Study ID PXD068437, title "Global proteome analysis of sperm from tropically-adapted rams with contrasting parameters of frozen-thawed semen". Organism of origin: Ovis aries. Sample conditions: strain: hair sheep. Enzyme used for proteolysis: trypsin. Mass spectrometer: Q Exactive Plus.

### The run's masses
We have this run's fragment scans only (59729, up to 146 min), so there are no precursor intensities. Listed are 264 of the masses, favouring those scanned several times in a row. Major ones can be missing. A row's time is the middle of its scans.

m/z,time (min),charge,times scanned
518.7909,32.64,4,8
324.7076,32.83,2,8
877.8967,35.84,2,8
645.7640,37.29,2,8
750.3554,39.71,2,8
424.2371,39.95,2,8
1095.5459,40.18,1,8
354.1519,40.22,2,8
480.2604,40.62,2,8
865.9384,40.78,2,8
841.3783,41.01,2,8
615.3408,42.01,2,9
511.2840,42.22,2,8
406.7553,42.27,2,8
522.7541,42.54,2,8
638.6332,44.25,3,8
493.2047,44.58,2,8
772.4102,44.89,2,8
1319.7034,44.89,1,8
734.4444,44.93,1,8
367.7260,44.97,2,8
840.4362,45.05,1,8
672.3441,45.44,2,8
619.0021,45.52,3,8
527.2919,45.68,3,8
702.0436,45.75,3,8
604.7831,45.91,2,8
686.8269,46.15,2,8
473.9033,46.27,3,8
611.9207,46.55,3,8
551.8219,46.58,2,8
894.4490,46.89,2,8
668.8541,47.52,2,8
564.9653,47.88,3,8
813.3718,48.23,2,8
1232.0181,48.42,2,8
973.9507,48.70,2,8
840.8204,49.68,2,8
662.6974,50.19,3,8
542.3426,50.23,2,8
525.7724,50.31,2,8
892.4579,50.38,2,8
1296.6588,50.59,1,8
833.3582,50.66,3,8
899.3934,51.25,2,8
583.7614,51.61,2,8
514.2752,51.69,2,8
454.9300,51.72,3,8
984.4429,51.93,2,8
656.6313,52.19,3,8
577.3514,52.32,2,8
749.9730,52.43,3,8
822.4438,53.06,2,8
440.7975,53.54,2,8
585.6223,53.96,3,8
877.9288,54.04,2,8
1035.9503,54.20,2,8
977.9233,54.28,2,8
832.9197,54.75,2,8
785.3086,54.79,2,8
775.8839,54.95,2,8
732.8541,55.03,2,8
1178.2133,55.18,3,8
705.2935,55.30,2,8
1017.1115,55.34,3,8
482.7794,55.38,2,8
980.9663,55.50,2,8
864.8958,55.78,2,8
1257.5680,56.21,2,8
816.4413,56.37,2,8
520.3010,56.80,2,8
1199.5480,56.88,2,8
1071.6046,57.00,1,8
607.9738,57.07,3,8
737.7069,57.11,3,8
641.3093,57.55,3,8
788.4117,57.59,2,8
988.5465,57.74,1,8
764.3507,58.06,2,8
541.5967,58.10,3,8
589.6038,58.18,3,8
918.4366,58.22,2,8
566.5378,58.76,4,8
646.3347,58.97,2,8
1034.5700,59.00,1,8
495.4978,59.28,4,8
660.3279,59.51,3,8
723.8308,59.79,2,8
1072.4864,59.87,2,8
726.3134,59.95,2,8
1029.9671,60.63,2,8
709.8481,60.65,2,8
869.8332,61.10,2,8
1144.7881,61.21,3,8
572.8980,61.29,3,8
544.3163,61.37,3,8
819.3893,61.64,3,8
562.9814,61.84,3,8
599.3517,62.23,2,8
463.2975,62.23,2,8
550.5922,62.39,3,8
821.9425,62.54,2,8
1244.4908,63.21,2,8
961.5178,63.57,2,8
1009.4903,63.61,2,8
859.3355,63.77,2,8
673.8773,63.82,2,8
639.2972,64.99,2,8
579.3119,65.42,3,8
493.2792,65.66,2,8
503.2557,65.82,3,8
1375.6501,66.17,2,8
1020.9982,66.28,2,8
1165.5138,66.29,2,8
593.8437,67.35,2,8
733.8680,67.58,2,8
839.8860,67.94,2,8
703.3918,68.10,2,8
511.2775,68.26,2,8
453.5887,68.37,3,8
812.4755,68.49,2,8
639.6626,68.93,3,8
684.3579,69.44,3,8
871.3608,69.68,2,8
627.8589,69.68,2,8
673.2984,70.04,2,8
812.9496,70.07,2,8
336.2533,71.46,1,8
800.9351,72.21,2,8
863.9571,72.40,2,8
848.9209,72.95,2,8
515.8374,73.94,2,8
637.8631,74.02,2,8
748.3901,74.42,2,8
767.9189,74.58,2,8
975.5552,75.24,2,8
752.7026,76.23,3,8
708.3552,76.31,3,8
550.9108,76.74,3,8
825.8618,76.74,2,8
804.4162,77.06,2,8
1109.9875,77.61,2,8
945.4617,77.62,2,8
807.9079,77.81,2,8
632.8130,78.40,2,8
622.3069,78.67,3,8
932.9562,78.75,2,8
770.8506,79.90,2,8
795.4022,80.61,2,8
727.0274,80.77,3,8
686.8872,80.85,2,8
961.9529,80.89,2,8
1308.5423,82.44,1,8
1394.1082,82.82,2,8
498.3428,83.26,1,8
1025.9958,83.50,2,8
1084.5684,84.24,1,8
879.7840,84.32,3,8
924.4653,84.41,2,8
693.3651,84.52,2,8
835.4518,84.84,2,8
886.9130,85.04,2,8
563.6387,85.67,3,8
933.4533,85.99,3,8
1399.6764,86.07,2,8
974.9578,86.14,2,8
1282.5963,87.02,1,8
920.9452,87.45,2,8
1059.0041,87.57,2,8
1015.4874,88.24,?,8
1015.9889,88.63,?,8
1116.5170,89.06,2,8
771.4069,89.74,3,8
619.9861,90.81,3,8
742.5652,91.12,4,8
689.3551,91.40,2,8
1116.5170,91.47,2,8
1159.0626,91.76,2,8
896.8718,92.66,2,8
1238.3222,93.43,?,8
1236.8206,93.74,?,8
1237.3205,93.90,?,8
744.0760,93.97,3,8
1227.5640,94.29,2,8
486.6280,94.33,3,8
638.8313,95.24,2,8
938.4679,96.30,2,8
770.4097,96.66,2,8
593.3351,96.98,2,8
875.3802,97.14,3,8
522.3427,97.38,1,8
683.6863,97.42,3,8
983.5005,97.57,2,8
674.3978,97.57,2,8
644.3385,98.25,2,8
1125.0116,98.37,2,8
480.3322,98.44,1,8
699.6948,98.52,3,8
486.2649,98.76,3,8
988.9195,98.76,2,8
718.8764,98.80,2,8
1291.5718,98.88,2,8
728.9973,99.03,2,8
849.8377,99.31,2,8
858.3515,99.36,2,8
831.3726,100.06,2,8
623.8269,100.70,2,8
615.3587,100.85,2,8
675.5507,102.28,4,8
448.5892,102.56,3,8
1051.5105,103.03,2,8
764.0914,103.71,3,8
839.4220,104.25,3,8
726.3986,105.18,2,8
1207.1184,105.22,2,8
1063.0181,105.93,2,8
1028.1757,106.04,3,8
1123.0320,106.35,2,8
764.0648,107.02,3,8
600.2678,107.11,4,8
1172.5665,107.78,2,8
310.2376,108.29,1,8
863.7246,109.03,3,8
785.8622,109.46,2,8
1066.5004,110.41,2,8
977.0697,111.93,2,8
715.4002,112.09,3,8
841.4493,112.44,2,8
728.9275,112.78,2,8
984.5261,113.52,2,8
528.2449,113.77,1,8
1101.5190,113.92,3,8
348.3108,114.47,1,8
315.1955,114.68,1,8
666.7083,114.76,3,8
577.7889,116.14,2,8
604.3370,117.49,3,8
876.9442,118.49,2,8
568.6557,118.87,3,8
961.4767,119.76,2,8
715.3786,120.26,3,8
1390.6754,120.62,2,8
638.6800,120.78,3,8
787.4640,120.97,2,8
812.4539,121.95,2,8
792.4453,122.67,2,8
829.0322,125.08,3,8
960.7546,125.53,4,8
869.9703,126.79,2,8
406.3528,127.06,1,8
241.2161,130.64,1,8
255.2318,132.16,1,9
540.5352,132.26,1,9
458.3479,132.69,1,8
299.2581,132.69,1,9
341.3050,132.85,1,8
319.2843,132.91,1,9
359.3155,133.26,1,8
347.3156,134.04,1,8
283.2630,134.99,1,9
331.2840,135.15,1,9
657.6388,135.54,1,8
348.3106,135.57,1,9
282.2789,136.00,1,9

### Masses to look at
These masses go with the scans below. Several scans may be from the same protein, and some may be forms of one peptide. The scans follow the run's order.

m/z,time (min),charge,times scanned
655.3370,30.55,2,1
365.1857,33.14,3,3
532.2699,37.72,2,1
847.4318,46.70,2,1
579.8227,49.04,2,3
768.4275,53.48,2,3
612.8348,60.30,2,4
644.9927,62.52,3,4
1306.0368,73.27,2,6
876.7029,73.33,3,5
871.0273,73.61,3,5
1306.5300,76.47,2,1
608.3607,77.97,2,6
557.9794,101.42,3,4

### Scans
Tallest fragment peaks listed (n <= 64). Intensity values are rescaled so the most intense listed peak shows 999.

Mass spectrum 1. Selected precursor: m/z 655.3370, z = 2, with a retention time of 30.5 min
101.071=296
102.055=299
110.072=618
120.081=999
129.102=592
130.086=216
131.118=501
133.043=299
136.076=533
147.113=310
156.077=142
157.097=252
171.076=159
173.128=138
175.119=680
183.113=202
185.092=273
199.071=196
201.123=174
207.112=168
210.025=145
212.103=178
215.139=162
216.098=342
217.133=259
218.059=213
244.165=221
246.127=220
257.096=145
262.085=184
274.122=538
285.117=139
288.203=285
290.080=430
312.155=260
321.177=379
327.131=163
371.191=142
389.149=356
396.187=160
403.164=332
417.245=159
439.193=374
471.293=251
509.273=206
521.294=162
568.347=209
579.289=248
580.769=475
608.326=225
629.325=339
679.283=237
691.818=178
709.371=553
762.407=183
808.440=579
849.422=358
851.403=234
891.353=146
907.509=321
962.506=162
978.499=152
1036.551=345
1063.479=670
Possible sequences:
* IC(+57.02)EVVTSTVSSK, 99%
Protein: Bactericidal permeability-increasing protein (JEQ12_004631, A0A836CY38)
Fragment matches: immonium E (102.06), y(1)-H2O (129.10), y(1)-NH3 (130.09), immonium C(cam) (133.04), y(1) (147.11), a(2) (246.13), b(2) (274.12), y(3) (321.18), C(+57.02)EV internal (389.15), b(3) (403.16), y(5) (521.29), y(6) (608.33), y(7) (709.37), y(8) (808.44), y(9) (907.51), y(10) (1036.55)

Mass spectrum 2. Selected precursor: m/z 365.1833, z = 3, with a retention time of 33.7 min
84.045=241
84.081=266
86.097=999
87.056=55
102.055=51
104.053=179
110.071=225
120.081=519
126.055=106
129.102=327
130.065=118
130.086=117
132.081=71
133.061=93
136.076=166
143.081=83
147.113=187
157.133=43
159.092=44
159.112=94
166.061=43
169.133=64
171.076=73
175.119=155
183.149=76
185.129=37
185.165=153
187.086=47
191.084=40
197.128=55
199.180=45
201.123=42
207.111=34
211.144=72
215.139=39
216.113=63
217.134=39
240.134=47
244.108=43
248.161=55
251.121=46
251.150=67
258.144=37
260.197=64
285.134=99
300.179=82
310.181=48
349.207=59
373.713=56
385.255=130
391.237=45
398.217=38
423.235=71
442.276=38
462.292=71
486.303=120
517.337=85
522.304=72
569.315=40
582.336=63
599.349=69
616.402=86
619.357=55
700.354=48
Possible sequences:
* ESMFHLTTK, 99%
Protein: Bactericidal permeability-increasing protein (JEQ12_004631, A0A836CY38)
Fragment matches: immonium E-H2O (84.05), immonium K-NH3 (84.08), immonium L/I (86.10), a(1) (102.06), immonium M (104.05), immonium H (110.07), immonium F (120.08), y(1)-H2O (129.10), y(1)-NH3 (130.09), y(1) (147.11), LT-H2O internal (197.13), LT internal (215.14), y(2) (248.16), HL internal (251.15), FH internal (285.13), y(5)^2 (300.18), y(3) (349.21), y(6)^2 (373.71), FHL internal (398.22), y(4) (462.29), y(5) (599.35)

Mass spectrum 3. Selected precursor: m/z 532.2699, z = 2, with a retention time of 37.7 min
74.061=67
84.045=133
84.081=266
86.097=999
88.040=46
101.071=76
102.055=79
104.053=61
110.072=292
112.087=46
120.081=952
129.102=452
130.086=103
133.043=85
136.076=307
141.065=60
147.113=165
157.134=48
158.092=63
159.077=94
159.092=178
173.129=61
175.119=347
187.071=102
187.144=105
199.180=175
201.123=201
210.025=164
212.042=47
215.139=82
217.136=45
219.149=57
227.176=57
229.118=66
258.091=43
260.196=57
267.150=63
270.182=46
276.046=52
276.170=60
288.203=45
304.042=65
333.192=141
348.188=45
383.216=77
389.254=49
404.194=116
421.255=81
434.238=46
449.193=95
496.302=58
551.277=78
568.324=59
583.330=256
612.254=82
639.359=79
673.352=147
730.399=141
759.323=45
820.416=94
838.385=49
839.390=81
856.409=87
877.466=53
Possible sequences:
* GEFFSLAHR, 99%
Protein: Bactericidal permeability-increasing protein (JEQ12_004631, A0A836CY38)
Fragment matches: immonium E-H2O (84.05), immonium L/I (86.10), immonium E (102.06), immonium H (110.07), immonium R-NH3 (112.09), immonium F (120.08), y(1)-NH3 (158.09), a(2) (159.08), SL-CO internal (173.13), y(1) (175.12), b(2) (187.07), SL internal (201.12), y(3) (383.22), y(4) (496.30), y(5) (583.33), y(6) (730.40), y(7) (877.47)

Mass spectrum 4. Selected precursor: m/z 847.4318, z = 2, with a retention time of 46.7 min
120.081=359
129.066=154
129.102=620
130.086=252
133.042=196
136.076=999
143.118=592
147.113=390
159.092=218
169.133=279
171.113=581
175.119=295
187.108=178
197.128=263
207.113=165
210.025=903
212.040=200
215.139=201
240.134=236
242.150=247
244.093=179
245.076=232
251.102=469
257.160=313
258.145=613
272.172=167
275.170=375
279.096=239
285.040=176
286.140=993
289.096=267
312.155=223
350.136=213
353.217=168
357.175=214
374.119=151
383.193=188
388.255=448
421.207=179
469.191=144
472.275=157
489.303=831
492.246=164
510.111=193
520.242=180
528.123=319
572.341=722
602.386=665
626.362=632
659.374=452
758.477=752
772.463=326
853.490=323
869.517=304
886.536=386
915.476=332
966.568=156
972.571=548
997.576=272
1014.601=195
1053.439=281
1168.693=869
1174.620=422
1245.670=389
Possible sequences:
* GLDYAC(+57.02)QQGVLTLQK, 99%
Protein: Bactericidal permeability-increasing protein (JEQ12_004631, A0A836CY38)
Fragment matches: y(1)-H2O (129.10), y(1)-NH3 (130.09), immonium C(cam) (133.04), immonium Y (136.08), a(2) (143.12), y(1) (147.11), b(2) (171.11), LT-H2O internal (197.13), LT internal (215.14), LQ internal (242.15), DY-CO internal (251.10), y(2)-H2O (257.16), a(3) (258.15), y(2) (275.17), DY internal (279.10), b(3) (286.14), C(+57.02)Q internal (289.10), DYA internal (350.14), y(3) (388.26), y(4)-NH3 (472.28), y(4) (489.30), a(5) (492.25), b(5) (520.24), y(5) (602.39), y(7) (758.48), y(8) (886.54), y(9)-NH3 (997.58), y(9) (1014.60), y(10) (1174.62), y(11) (1245.67)

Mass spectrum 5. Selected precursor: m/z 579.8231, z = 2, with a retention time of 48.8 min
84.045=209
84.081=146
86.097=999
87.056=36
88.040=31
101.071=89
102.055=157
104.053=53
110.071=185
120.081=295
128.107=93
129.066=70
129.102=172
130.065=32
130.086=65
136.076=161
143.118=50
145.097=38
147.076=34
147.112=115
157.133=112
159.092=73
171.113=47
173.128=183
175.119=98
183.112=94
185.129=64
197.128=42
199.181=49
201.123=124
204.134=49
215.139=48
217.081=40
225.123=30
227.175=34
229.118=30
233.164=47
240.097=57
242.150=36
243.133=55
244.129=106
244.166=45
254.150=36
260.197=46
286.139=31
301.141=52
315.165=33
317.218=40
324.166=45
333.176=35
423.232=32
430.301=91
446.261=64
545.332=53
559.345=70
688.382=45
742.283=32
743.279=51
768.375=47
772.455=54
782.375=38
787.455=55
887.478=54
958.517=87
Possible sequences:
* VTADNLDGLLK, 99%
Protein: Bactericidal permeability-increasing protein (JEQ12_004631, A0A836CY38)
Fragment matches: immonium K-NH3 (84.08), immonium L/I (86.10), immonium N (87.06), immonium D (88.04), y(1)-H2O (129.10), y(1)-NH3 (130.09), y(1) (147.11), a(2) (173.13), b(2)-H2O (183.11), b(2) (201.12), a(3) (244.17), b(3)-H2O (254.15), y(2) (260.20), LDG internal (286.14), y(4) (430.30), y(5) (545.33), y(7) (772.46), y(8) (887.48), y(9) (958.52)
Looks chimeric with: EQIDIIEGIK [z=2] - y(3) (317.22), y(4) (446.26), y(5) (559.35), y(7) (787.46)

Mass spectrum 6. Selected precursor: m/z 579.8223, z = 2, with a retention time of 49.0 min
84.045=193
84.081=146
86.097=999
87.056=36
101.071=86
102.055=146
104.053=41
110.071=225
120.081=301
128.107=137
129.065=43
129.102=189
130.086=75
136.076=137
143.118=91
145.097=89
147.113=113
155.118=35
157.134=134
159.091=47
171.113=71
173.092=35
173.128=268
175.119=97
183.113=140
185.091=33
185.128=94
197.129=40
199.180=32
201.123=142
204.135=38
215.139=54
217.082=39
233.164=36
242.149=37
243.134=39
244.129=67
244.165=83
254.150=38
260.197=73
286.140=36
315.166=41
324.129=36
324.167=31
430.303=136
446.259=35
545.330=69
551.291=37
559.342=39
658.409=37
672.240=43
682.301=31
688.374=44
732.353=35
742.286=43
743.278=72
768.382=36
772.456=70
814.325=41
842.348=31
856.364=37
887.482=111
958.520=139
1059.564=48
The same precursor as scan 5 and at about the same time. The peaks in common include scan 5's b(2), y(1), y(2), y(4), y(5), y(7), y(8) and y(9).
Possible sequences:
* VTADNLDGLLK, 99%
Protein: Bactericidal permeability-increasing protein (JEQ12_004631, A0A836CY38)
Fragment matches: immonium K-NH3 (84.08), immonium L/I (86.10), immonium N (87.06), y(1)-H2O (129.10), y(1)-NH3 (130.09), GL-CO internal (143.12), TA-CO internal (145.10), y(1) (147.11), GL internal (171.11), TA internal (173.09), a(2) (173.13), b(2)-H2O (183.11), b(2) (201.12), a(3) (244.17), b(3)-H2O (254.15), y(2) (260.20), LDG internal (286.14), y(4) (430.30), y(5) (545.33), y(6) (658.41), y(7) (772.46), y(8) (887.48), y(9) (958.52), y(10) (1059.56)

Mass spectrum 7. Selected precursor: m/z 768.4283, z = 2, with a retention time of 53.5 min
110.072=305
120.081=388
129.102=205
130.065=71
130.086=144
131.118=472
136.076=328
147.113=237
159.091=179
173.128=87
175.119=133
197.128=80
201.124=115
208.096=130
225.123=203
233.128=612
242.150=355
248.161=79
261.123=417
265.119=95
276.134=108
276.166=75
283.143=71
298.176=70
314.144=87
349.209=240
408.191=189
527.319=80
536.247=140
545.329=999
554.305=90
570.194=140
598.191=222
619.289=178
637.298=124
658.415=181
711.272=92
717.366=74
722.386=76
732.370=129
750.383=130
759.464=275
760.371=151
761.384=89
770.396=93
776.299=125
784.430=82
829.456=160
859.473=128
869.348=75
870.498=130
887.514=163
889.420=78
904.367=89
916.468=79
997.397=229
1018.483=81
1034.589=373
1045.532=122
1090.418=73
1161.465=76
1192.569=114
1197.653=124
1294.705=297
Possible sequences:
* LQPYFQTLPVTTK, 99%
Protein: Bactericidal permeability-increasing protein (JEQ12_004631, A0A836CY38)
Fragment matches: immonium F (120.08), y(1)-H2O (129.10), y(1)-NH3 (130.09), immonium Y (136.08), y(1) (147.11), VT-CO internal (173.13), PV internal (197.13), VT internal (201.12), b(2)-NH3 (225.12), PY-CO internal (233.13), b(2) (242.15), y(2) (248.16), PY internal (261.12), FQ internal (276.13), PVT internal (298.18), y(3) (349.21), PYF internal (408.19), y(5)-H2O (527.32), y(5) (545.33), PYFQT internal (637.30), y(6) (658.42), PYFQTL internal (750.38), y(7) (759.46), b(6)-NH3 (760.37), y(8)-NH3 (870.50), y(8) (887.51), y(9) (1034.59), y(10) (1197.65), y(11) (1294.71)

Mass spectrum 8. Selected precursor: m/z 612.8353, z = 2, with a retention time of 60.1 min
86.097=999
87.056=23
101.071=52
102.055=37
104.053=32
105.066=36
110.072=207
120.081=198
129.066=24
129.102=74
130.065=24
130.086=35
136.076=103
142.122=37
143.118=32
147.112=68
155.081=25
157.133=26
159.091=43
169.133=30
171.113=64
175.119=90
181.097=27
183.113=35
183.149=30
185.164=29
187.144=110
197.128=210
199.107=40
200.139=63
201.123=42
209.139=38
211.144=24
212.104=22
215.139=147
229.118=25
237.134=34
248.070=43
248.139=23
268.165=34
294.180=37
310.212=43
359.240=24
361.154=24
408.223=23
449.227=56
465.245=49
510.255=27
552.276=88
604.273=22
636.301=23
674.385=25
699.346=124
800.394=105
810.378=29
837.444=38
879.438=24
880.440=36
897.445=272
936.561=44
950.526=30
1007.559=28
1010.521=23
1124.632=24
Possible sequences:
* ITIPTFSGNFK, 99%
Protein: Bactericidal permeability-increasing protein (JEQ12_004631, A0A836CY38)
Fragment matches: immonium L/I (86.10), immonium N (87.06), immonium F (120.08), y(1)-H2O (129.10), y(1)-NH3 (130.09), y(1) (147.11), PT-CO internal (171.11), PT-H2O internal (181.10), IP-CO internal (183.15), a(2) (187.14), b(2)-H2O (197.13), PT internal (199.11), IP internal (211.14), b(2) (215.14), y(2) (294.18), b(3)-H2O (310.21), y(3) (408.22), y(8)^2 (449.23), y(4) (465.25), y(5) (552.28), PTFSGN internal (604.27), y(6) (699.35), y(7) (800.39), y(8)-H2O (879.44), y(8) (897.45), y(9) (1010.52)

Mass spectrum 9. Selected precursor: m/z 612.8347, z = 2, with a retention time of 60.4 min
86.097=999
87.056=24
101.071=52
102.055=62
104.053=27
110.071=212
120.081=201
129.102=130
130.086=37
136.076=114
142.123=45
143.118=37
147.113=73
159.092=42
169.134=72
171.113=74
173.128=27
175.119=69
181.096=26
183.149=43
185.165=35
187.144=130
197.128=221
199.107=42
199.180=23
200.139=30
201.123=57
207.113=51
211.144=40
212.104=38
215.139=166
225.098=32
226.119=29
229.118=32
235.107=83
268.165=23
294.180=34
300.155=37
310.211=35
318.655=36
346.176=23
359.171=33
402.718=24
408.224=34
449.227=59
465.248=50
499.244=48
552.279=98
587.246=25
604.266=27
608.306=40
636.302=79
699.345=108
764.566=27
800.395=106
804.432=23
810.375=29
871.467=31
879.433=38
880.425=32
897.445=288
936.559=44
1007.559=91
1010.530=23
The same precursor as scan 8 and at about the same time. Shared peaks include scan 8's y(3), y(4), y(5), y(6), y(7), y(8), y(8)^2 and y(9).
Possible sequences:
* ITIPTFSGNFK, 99%
Protein: Bactericidal permeability-increasing protein (JEQ12_004631, A0A836CY38)
Fragment matches: immonium L/I (86.10), immonium N (87.06), immonium F (120.08), y(1)-H2O (129.10), y(1)-NH3 (130.09), y(1) (147.11), PT-CO internal (171.11), PT-H2O internal (181.10), IP-CO internal (183.15), a(2) (187.14), b(2)-H2O (197.13), PT internal (199.11), FS-CO internal (207.11), IP internal (211.14), b(2) (215.14), FS internal (235.11), y(2) (294.18), b(3)-H2O (310.21), PTF internal (346.18), y(3) (408.22), y(8)^2 (449.23), y(4) (465.25), y(5) (552.28), y(6) (699.35), y(7) (800.40), y(8)-H2O (879.43), y(8)-NH3 (880.43), y(8) (897.45), y(9) (1010.53)

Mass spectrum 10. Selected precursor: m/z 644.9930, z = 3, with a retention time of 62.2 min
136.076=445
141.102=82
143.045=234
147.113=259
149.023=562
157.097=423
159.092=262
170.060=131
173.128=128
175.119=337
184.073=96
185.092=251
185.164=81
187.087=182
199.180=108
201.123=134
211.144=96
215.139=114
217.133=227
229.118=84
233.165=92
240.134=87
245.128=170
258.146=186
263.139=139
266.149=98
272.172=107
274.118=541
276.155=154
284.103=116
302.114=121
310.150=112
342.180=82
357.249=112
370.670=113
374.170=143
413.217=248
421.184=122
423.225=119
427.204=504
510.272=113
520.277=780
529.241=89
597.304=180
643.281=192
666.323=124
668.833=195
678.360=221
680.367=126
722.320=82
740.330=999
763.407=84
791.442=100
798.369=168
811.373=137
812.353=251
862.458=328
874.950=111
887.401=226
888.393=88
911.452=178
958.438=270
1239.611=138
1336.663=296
Possible sequences:
* SPPPFAPPALAFPTDHDR, 99%
Protein: Bactericidal permeability-increasing protein (JEQ12_004631, A0A836CY38)
Fragment matches: a(2) (157.10), y(1) (175.12), b(2) (185.09), APP internal (266.15), PPF internal (342.18), y(6)^2 (370.67), PPFA internal (413.22), y(3) (427.20), PPPFA internal (510.27), b(6) (597.30), y(5) (643.28), y(12)^2 (668.83), y(6)-H2O (722.32), y(6) (740.33), y(16)^2 (874.95), y(7) (887.40), y(8) (958.44), y(11) (1239.61), y(12) (1336.66)

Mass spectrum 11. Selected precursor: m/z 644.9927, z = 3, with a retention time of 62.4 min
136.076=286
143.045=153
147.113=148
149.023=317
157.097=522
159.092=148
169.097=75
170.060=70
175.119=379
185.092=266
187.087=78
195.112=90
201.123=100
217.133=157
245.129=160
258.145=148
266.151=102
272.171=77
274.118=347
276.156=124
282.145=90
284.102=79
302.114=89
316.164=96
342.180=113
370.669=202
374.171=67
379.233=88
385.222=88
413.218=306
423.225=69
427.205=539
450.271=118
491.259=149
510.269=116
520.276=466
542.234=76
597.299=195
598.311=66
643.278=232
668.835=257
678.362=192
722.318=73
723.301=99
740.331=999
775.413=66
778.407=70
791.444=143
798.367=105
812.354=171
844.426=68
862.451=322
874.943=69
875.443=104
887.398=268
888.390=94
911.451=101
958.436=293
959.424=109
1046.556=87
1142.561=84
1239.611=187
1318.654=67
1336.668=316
Same precursor as scan 10 and at about the same time. The peaks in common include scan 10's y(6), y(6)^2, y(7), y(8), y(11), y(12), y(12)^2 and y(16)^2.
Possible sequences:
* SPPPFAPPALAFPTDHDR, 99%
Protein: Bactericidal permeability-increasing protein (JEQ12_004631, A0A836CY38)
Fragment matches: a(2) (157.10), AP internal (169.10), y(1) (175.12), b(2) (185.09), PP internal (195.11), PF-CO internal (217.13), PF internal (245.13), APP internal (266.15), b(3) (282.15), PFA internal (316.16), PPF internal (342.18), y(6)^2 (370.67), PPAL internal (379.23), PPFA internal (413.22), y(3) (427.21), PPALA internal (450.27), PPPFA internal (510.27), y(4) (542.23), b(6) (597.30), y(5) (643.28), y(12)^2 (668.84), y(6)-H2O (722.32), y(6)-NH3 (723.30), y(6) (740.33), b(9)-H2O (844.43), b(9) (862.45), y(16)^2 (874.94), y(16)^2+i (875.44), y(7) (887.40), y(8) (958.44), b(11) (1046.56), y(10) (1142.56), y(11) (1239.61), y(12)-H2O (1318.65), y(12) (1336.67)

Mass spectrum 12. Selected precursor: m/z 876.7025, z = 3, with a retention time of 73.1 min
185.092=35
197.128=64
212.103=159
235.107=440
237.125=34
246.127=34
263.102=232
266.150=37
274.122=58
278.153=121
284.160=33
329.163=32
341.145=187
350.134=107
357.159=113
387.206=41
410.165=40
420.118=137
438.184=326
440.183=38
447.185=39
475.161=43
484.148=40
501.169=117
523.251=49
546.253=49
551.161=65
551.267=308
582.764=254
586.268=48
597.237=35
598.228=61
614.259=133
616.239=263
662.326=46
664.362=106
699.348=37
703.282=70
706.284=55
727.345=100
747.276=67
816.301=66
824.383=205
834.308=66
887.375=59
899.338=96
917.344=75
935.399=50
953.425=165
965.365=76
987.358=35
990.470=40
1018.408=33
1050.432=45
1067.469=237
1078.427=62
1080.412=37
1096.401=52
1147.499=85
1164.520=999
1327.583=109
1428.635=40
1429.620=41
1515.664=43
Possible sequences:
* DFSPVC(+57.02)GSDM(+15.99)STYPNEC(+57.02)ILC(+57.02)MK via the M+1 peak, 90%
Protein: Serine protease inhibitor Kazal-type 1 (JEQ12_017437, A0A836AEH9)
Fragment matches: SP internal (185.09), PV internal (197.13), PN internal (212.10), a(2) (235.11), C(+57.02)I-CO internal (246.13), b(2) (263.10), SPV-H2O internal (266.15), C(+57.02)I internal (274.12), y(2) (278.15), SPV internal (284.16), PNE internal (341.15), b(3) (350.13), PVC(+57.02) internal (357.16), C(+57.02)IL internal (387.21), C(+57.02)GSD internal (420.12), y(3) (438.18), b(4) (447.19), b(5) (546.25), y(4) (551.27), y(9)^2 (582.76), PNEC(+57.02)I internal (614.26), PVC(+57.02)GSD internal (616.24), b(6) (706.28), PNEC(+57.02)IL internal (727.35), y(6) (824.38), y(7) (953.43), b(9) (965.37), y(8)-NH3 (1050.43), y(8) (1067.47), y(9)-NH3 (1147.50), y(9) (1164.52), y(10) (1327.58), y(11) (1428.64), y(12) (1515.66)

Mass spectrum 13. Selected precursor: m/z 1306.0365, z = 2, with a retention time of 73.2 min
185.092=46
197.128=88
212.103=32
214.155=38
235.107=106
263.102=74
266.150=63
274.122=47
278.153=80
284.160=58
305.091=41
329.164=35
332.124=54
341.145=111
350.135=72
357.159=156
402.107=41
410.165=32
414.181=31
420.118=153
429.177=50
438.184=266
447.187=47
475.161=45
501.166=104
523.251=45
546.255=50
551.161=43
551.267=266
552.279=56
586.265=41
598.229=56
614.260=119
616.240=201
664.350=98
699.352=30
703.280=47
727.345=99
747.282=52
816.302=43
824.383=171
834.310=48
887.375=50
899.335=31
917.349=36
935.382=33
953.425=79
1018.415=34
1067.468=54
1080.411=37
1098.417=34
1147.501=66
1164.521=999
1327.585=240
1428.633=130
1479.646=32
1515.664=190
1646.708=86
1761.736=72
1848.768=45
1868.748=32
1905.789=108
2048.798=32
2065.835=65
Possible sequences:
* DFSPVC(+57.02)GSDMSTYPNEC(+57.02)ILC(+57.02)MK, 99%
Protein: Serine protease inhibitor Kazal-type 1 (JEQ12_017437, A0A836AEH9)
Fragment matches: SP internal (185.09), PV internal (197.13), PN internal (212.10), a(2) (235.11), b(2) (263.10), SPV-H2O internal (266.15), C(+57.02)I internal (274.12), y(2) (278.15), SPV internal (284.16), C(+57.02)GS internal (305.09), b(3)-H2O (332.12), PNE internal (341.15), b(3) (350.14), PVC(+57.02) internal (357.16), PVC(+57.02)G internal (414.18), C(+57.02)GSD internal (420.12), b(4)-H2O (429.18), y(3) (438.18), b(4) (447.19), b(5) (546.26), y(4) (551.27), PNEC(+57.02)I internal (614.26), PVC(+57.02)GSD internal (616.24), y(5) (664.35), PNEC(+57.02)IL internal (727.35), y(6) (824.38), y(7) (953.43), y(8) (1067.47), y(9)-NH3 (1147.50), y(9) (1164.52), y(10) (1327.59), y(11) (1428.63), y(12) (1515.66), y(13) (1646.71), y(14) (1761.74), y(15) (1848.77), y(16) (1905.79), y(17)-NH3 (2048.80)

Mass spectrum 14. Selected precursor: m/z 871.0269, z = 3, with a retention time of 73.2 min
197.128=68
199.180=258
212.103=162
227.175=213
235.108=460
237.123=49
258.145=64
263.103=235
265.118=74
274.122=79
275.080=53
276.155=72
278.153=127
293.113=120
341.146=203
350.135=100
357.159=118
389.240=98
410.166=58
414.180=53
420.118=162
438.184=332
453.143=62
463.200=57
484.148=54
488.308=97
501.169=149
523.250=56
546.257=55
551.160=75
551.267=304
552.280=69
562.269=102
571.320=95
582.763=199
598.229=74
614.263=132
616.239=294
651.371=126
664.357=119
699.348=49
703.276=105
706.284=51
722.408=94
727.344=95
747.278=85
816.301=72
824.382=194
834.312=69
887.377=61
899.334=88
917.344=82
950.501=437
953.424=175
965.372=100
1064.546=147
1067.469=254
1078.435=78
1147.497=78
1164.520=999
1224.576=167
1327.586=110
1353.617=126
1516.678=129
The same neutral mass as scan 13, in a different charge state and at about the same time. The peaks in common include that scan's y(3), y(4), y(5), y(6), y(7), y(8), y(9) and y(10).
Possible sequences:
* DFSPVC(+57.02)GSDMSTYPNEC(+57.02)ILC(+57.02)MK, 99%
Protein: Serine protease inhibitor Kazal-type 1 (JEQ12_017437, A0A836AEH9)
Fragment matches: PV internal (197.13), PN internal (212.10), a(2) (235.11), TY-CO internal (237.12), b(2) (263.10), TY internal (265.12), C(+57.02)I internal (274.12), y(2) (278.15), PNE internal (341.15), b(3) (350.14), PVC(+57.02) internal (357.16), PVC(+57.02)G internal (414.18), C(+57.02)GSD internal (420.12), y(3) (438.18), b(5) (546.26), y(4) (551.27), y(9)^2 (582.76), PNEC(+57.02)I internal (614.26), PVC(+57.02)GSD internal (616.24), y(5) (664.36), b(6) (706.28), PNEC(+57.02)IL internal (727.34), y(6) (824.38), y(7) (953.42), b(9) (965.37), y(8) (1067.47), y(9)-NH3 (1147.50), y(9) (1164.52), y(10) (1327.59)
Looks chimeric with: LLYEC(+57.02)NPMAYVIEK [z=2] - b(2) (227.18), y(2) (276.16), y(3) (389.24), y(4) (488.31), y(5) (651.37), y(6) (722.41), y(8) (950.50), y(9) (1064.55), y(10) (1224.58), y(11) (1353.62), y(12) (1516.68)

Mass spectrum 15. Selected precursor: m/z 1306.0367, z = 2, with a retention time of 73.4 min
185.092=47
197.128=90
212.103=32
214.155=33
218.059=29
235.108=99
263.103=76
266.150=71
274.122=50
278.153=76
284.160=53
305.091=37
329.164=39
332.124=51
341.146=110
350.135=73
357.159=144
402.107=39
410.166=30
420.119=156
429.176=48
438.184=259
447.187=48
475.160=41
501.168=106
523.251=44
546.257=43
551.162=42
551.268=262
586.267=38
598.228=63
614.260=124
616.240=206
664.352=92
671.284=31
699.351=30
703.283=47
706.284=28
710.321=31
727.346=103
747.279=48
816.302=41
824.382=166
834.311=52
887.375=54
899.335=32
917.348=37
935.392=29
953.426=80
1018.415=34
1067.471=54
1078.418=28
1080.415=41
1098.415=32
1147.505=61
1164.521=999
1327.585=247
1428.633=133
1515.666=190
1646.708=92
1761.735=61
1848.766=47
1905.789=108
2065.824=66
The same neutral mass as scan 14, in a different charge state and at about the same time. Shared peaks include that scan's y(3), y(4), y(5), y(6), y(7), y(8), y(9) and y(10).
Possible sequences:
* DFSPVC(+57.02)GSDMSTYPNEC(+57.02)ILC(+57.02)MK, 99%
Protein: Serine protease inhibitor Kazal-type 1 (JEQ12_017437, A0A836AEH9)
Fragment matches: SP internal (185.09), PV internal (197.13), PN internal (212.10), C(+57.02)G internal (218.06), a(2) (235.11), b(2) (263.10), SPV-H2O internal (266.15), C(+57.02)I internal (274.12), y(2) (278.15), SPV internal (284.16), C(+57.02)GS internal (305.09), b(3)-H2O (332.12), PNE internal (341.15), b(3) (350.14), PVC(+57.02) internal (357.16), C(+57.02)GSD internal (420.12), b(4)-H2O (429.18), y(3) (438.18), b(4) (447.19), b(5) (546.26), y(4) (551.27), PNEC(+57.02)I internal (614.26), PVC(+57.02)GSD internal (616.24), y(5) (664.35), b(6) (706.28), PNEC(+57.02)IL internal (727.35), y(6) (824.38), y(7) (953.43), y(8) (1067.47), y(9)-NH3 (1147.51), y(9) (1164.52), y(10) (1327.59), y(11) (1428.63), y(12) (1515.67), y(13) (1646.71), y(14) (1761.74), y(15) (1848.77), y(16) (1905.79), y(17) (2065.82)

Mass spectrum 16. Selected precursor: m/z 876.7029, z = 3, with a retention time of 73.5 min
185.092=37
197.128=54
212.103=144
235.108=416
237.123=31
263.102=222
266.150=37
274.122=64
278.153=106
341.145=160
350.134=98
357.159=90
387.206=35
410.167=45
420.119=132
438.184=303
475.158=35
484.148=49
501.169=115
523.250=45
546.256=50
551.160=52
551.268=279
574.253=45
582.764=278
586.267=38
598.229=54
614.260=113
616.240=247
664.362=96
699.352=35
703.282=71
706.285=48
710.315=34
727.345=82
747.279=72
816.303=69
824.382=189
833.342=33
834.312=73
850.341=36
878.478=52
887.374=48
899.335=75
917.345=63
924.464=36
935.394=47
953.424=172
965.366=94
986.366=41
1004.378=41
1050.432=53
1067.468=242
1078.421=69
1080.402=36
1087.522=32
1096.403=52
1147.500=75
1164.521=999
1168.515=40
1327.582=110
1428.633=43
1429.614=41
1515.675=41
Possible sequences:
* DFSPVC(+57.02)GSDM(+15.99)STYPNEC(+57.02)ILC(+57.02)MK via the M+1 peak, 90%
Protein: Serine protease inhibitor Kazal-type 1 (JEQ12_017437, A0A836AEH9)
Fragment matches: SP internal (185.09), PV internal (197.13), PN internal (212.10), a(2) (235.11), b(2) (263.10), C(+57.02)I internal (274.12), y(2) (278.15), PNE internal (341.15), b(3) (350.13), PVC(+57.02) internal (357.16), C(+57.02)IL internal (387.21), C(+57.02)GSD internal (420.12), y(3) (438.18), b(5) (546.26), y(4) (551.27), y(9)-NH3^2 (574.25), y(9)^2 (582.76), PNEC(+57.02)I internal (614.26), PVC(+57.02)GSD internal (616.24), b(6) (706.29), PNEC(+57.02)IL internal (727.35), y(6) (824.38), b(8) (850.34), y(7) (953.42), b(9) (965.37), y(8)-NH3 (1050.43), y(8) (1067.47), y(9)-NH3 (1147.50), y(9) (1164.52), y(10) (1327.58), y(11) (1428.63), y(12) (1515.68)

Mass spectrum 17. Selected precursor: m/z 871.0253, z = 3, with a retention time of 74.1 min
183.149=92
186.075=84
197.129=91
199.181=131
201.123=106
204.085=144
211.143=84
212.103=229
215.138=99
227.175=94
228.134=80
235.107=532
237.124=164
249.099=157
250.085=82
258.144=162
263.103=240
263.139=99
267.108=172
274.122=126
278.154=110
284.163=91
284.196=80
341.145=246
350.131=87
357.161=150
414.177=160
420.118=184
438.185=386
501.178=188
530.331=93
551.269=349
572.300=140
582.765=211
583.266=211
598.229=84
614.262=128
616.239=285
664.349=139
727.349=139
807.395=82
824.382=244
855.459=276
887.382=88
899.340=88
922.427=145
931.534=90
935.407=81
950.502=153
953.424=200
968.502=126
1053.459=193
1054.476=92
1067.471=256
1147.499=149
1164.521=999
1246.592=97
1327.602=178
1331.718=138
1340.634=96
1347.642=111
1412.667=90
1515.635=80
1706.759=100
The same neutral mass as scan 13, at another charge. The peaks in common include that scan's y(2), y(3), y(4), y(5), y(6), y(7), y(8) and y(9).
Possible sequences:
* DFSPVC(+57.02)GSDMSTYPNEC(+57.02)ILC(+57.02)MK, 99%
Protein: Serine protease inhibitor Kazal-type 1 (JEQ12_017437, A0A836AEH9)
Fragment matches: PV internal (197.13), IL-CO internal (199.18), PN internal (212.10), IL internal (227.18), a(2) (235.11), b(2) (263.10), C(+57.02)I internal (274.12), y(2) (278.15), SPV internal (284.16), PNE internal (341.15), b(3) (350.13), PVC(+57.02) internal (357.16), C(+57.02)GSD internal (420.12), y(3) (438.19), PNEC(+57.02) internal (501.18), y(4) (551.27), y(9)^2 (582.77), y(9)^2+i (583.27), PNEC(+57.02)I internal (614.26), PVC(+57.02)GSD internal (616.24), y(5) (664.35), PNEC(+57.02)IL internal (727.35), y(6) (824.38), y(7)-H2O (935.41), y(7) (953.42), y(8) (1067.47), y(9)-NH3 (1147.50), y(9) (1164.52)

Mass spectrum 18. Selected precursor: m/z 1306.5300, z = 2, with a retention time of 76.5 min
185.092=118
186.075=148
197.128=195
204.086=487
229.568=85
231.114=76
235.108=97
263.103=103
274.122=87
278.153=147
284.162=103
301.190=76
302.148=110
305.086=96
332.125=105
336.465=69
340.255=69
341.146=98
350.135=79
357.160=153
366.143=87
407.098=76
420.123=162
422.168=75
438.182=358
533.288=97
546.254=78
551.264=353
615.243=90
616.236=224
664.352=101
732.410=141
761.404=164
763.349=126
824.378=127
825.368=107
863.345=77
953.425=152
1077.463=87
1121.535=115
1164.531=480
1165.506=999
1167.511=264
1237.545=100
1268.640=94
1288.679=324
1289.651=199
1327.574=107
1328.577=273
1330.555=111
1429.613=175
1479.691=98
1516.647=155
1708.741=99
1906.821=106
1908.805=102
Compared with scan 14, the neutral mass is about 0.99 Da heavier. The peaks in common include that scan's b(3), b(5), y(2), y(3), y(4), y(5), y(6) and y(7). Shifted by that mass: that scan's y(9) to 1165.51, y(10) to 1328.58.
Possible sequences:
* DFSPVC(+57.02)GSDMSTYPN(+0.98)EC(+57.02)ILC(+57.02)MK, 98%
Protein: Serine protease inhibitor Kazal-type 1 (JEQ12_017437, A0A836AEH9)
Fragment matches: a(2) (235.11), b(2) (263.10), y(2) (278.15), SPV internal (284.16), b(3)-H2O (332.13), b(3) (350.14), PVC(+57.02) internal (357.16), y(3) (438.18), b(5) (546.25), y(4) (551.26), PN(+0.98)EC(+57.02)I internal (615.24), PVC(+57.02)GSD internal (616.24), y(5) (664.35), y(6) (824.38), y(7) (953.43), y(9) (1165.51), y(10) (1328.58), y(11) (1429.61), y(12) (1516.65)

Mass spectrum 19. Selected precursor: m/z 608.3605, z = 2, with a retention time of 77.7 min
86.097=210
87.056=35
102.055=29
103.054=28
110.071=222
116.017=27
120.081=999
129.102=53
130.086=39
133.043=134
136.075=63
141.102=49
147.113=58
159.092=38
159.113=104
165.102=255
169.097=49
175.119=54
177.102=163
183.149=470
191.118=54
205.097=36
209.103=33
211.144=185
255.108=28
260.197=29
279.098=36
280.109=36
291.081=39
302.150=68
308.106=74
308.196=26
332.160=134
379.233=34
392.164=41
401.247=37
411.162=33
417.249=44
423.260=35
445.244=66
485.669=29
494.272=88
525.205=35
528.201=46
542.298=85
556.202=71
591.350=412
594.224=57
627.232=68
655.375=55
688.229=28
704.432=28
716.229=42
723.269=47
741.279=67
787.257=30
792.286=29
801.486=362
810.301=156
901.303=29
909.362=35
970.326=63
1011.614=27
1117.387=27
Possible sequences:
* GFPLPLPAYIK, 99%
Protein: Bactericidal permeability-increasing protein (JEQ12_004631, A0A836CY38)
Fragment matches: immonium L/I (86.10), immonium F (120.08), y(1)-H2O (129.10), y(1)-NH3 (130.09), immonium Y (136.08), PA-CO internal (141.10), y(1) (147.11), PA internal (169.10), a(2) (177.10), PL-CO internal (183.15), b(2) (205.10), PL internal (211.14), y(2) (260.20), b(3) (302.15), PLP internal (308.20), PAY internal (332.16), PLPA internal (379.23), y(7)^2 (401.25), y(3) (423.26), LPAY internal (445.24), b(5)-H2O (494.27), PLPAY internal (542.30), y(5) (591.35), y(6) (704.43), y(7) (801.49), y(9) (1011.61)

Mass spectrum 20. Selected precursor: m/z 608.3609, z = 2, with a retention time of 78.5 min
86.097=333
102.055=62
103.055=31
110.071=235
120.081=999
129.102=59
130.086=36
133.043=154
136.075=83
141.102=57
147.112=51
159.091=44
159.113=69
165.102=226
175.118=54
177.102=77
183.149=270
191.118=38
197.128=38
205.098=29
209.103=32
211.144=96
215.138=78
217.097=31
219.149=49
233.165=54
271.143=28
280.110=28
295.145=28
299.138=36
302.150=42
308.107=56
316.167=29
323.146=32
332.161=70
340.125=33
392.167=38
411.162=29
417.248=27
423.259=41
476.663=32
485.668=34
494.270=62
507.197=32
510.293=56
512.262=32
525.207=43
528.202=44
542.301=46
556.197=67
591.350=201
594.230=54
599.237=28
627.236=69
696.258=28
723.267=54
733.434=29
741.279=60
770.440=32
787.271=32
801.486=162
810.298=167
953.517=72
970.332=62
Same precursor as scan 19. Recurring here: that scan's b(2), b(3), y(1), y(3), y(5) and y(7).
Possible sequences:
* GFPLPLPAYIK, 99%
Protein: Bactericidal permeability-increasing protein (JEQ12_004631, A0A836CY38)
Fragment matches: immonium L/I (86.10), immonium F (120.08), y(1)-H2O (129.10), y(1)-NH3 (130.09), immonium Y (136.08), y(1) (147.11), a(2) (177.10), b(2) (205.10), b(3) (302.15), PAY internal (332.16), y(3) (423.26), PLPAY internal (542.30), y(5) (591.35), y(7) (801.49)

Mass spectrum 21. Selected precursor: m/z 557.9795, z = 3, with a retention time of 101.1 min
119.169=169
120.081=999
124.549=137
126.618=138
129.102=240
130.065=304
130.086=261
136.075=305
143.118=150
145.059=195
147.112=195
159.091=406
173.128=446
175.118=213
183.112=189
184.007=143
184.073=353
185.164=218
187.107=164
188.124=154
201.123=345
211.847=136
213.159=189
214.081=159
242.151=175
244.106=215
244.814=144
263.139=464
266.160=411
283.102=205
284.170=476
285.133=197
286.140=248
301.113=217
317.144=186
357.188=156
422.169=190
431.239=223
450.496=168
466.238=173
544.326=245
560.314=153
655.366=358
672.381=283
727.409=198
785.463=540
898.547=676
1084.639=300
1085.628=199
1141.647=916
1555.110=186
Possible sequences:
* ISGSSVGWLIQLFHK, 99%
Protein: Bactericidal permeability-increasing protein (JEQ12_004631, A0A836CY38)
Fragment matches: immonium F (120.08), y(1)-H2O (129.10), y(1)-NH3 (130.09), SG internal (145.06), y(1) (147.11), immonium W (159.09), a(2) (173.13), b(2)-H2O (183.11), SV internal (187.11), b(2) (201.12), IQ internal (242.15), GW internal (244.11), y(2)-H2O (266.16), y(2) (284.17), FH internal (285.13), GWL internal (357.19), y(3) (431.24), y(4) (544.33), y(5) (672.38), y(6) (785.46), y(7) (898.55), y(9) (1141.65)

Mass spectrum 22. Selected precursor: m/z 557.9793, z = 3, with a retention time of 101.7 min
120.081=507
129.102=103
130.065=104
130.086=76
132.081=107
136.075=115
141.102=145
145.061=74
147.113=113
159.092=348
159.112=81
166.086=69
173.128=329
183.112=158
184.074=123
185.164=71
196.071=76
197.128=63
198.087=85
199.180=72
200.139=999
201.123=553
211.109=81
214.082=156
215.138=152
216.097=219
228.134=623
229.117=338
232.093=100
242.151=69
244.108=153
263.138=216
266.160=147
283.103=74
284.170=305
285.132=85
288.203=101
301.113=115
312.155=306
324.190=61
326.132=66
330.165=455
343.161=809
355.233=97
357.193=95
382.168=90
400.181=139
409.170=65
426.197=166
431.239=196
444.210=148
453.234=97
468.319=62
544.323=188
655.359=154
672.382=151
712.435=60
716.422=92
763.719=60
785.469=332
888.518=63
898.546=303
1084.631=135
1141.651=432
The same precursor as scan 21. The peaks in common include scan 21's y(1), y(2), y(3), y(4), y(5), y(6), y(7) and y(9).
Possible sequences:
* ISGSSVGWLIQLFHK, 99%
Protein: Bactericidal permeability-increasing protein (JEQ12_004631, A0A836CY38)
Fragment matches: immonium F (120.08), y(1)-H2O (129.10), y(1)-NH3 (130.09), y(1) (147.11), immonium W (159.09), a(2) (173.13), b(2)-H2O (183.11), b(2) (201.12), SGS-H2O internal (214.08), SGS internal (232.09), y(2)-H2O (266.16), y(2) (284.17), LIQ internal (355.23), GWL internal (357.19), y(3) (431.24), LIQL internal (468.32), y(4) (544.32), y(5)-NH3 (655.36), y(5) (672.38), y(6) (785.47), y(7) (898.55), y(8) (1084.63), y(9) (1141.65)

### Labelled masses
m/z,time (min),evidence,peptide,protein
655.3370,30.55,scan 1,IC(+57.02)EVVTSTVSSK,Bactericidal permeability-increasing protein (A0A836CY38)
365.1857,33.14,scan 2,ESMFHLTTK,Bactericidal permeability-increasing protein (A0A836CY38)
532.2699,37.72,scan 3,GEFFSLAHR,Bactericidal permeability-increasing protein (A0A836CY38)
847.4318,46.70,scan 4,GLDYAC(+57.02)QQGVLTLQK,Bactericidal permeability-increasing protein (A0A836CY38)
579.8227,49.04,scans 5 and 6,VTADNLDGLLK,Bactericidal permeability-increasing protein (A0A836CY38)
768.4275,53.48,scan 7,LQPYFQTLPVTTK,Bactericidal permeability-increasing protein (A0A836CY38)
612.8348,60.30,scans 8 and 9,ITIPTFSGNFK,Bactericidal permeability-increasing protein (A0A836CY38)
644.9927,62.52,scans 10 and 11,SPPPFAPPALAFPTDHDR,Bactericidal permeability-increasing protein (A0A836CY38)
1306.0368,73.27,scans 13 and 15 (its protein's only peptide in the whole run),DFSPVC(+57.02)GSDMSTYPNEC(+57.02)ILC(+57.02)MK,Serine protease inhibitor Kazal-type 1 (A0A836AEH9) (rests on one peptide)
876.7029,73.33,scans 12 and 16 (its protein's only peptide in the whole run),DFSPVC(+57.02)GSDM(+15.99)STYPNEC(+57.02)ILC(+57.02)MK via the M+1 peak,Serine protease inhibitor Kazal-type 1 (A0A836AEH9) (rests on one peptide)
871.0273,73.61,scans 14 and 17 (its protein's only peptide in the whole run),DFSPVC(+57.02)GSDMSTYPNEC(+57.02)ILC(+57.02)MK,Serine protease inhibitor Kazal-type 1 (A0A836AEH9) (rests on one peptide)
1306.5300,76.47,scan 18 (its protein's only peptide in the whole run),DFSPVC(+57.02)GSDMSTYPN(+0.98)EC(+57.02)ILC(+57.02)MK,Serine protease inhibitor Kazal-type 1 (A0A836AEH9) (rests on one peptide)
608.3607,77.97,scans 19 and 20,GFPLPLPAYIK,Bactericidal permeability-increasing protein (A0A836CY38)
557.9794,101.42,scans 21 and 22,ISGSSVGWLIQLFHK,Bactericidal permeability-increasing protein (A0A836CY38)

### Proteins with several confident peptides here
- Scans 1, 2, 3, 4, 5, 6, 7, 8, 9, 10, 11, 19, 20, 21 and 22: 10 peptides of Bactericidal permeability-increasing protein (JEQ12_004631, A0A836CY38). These scans cover residues 40-54, 59-69, 173-187, 201-225, 242-279, 315-323 and 451-461 of its 934 residues.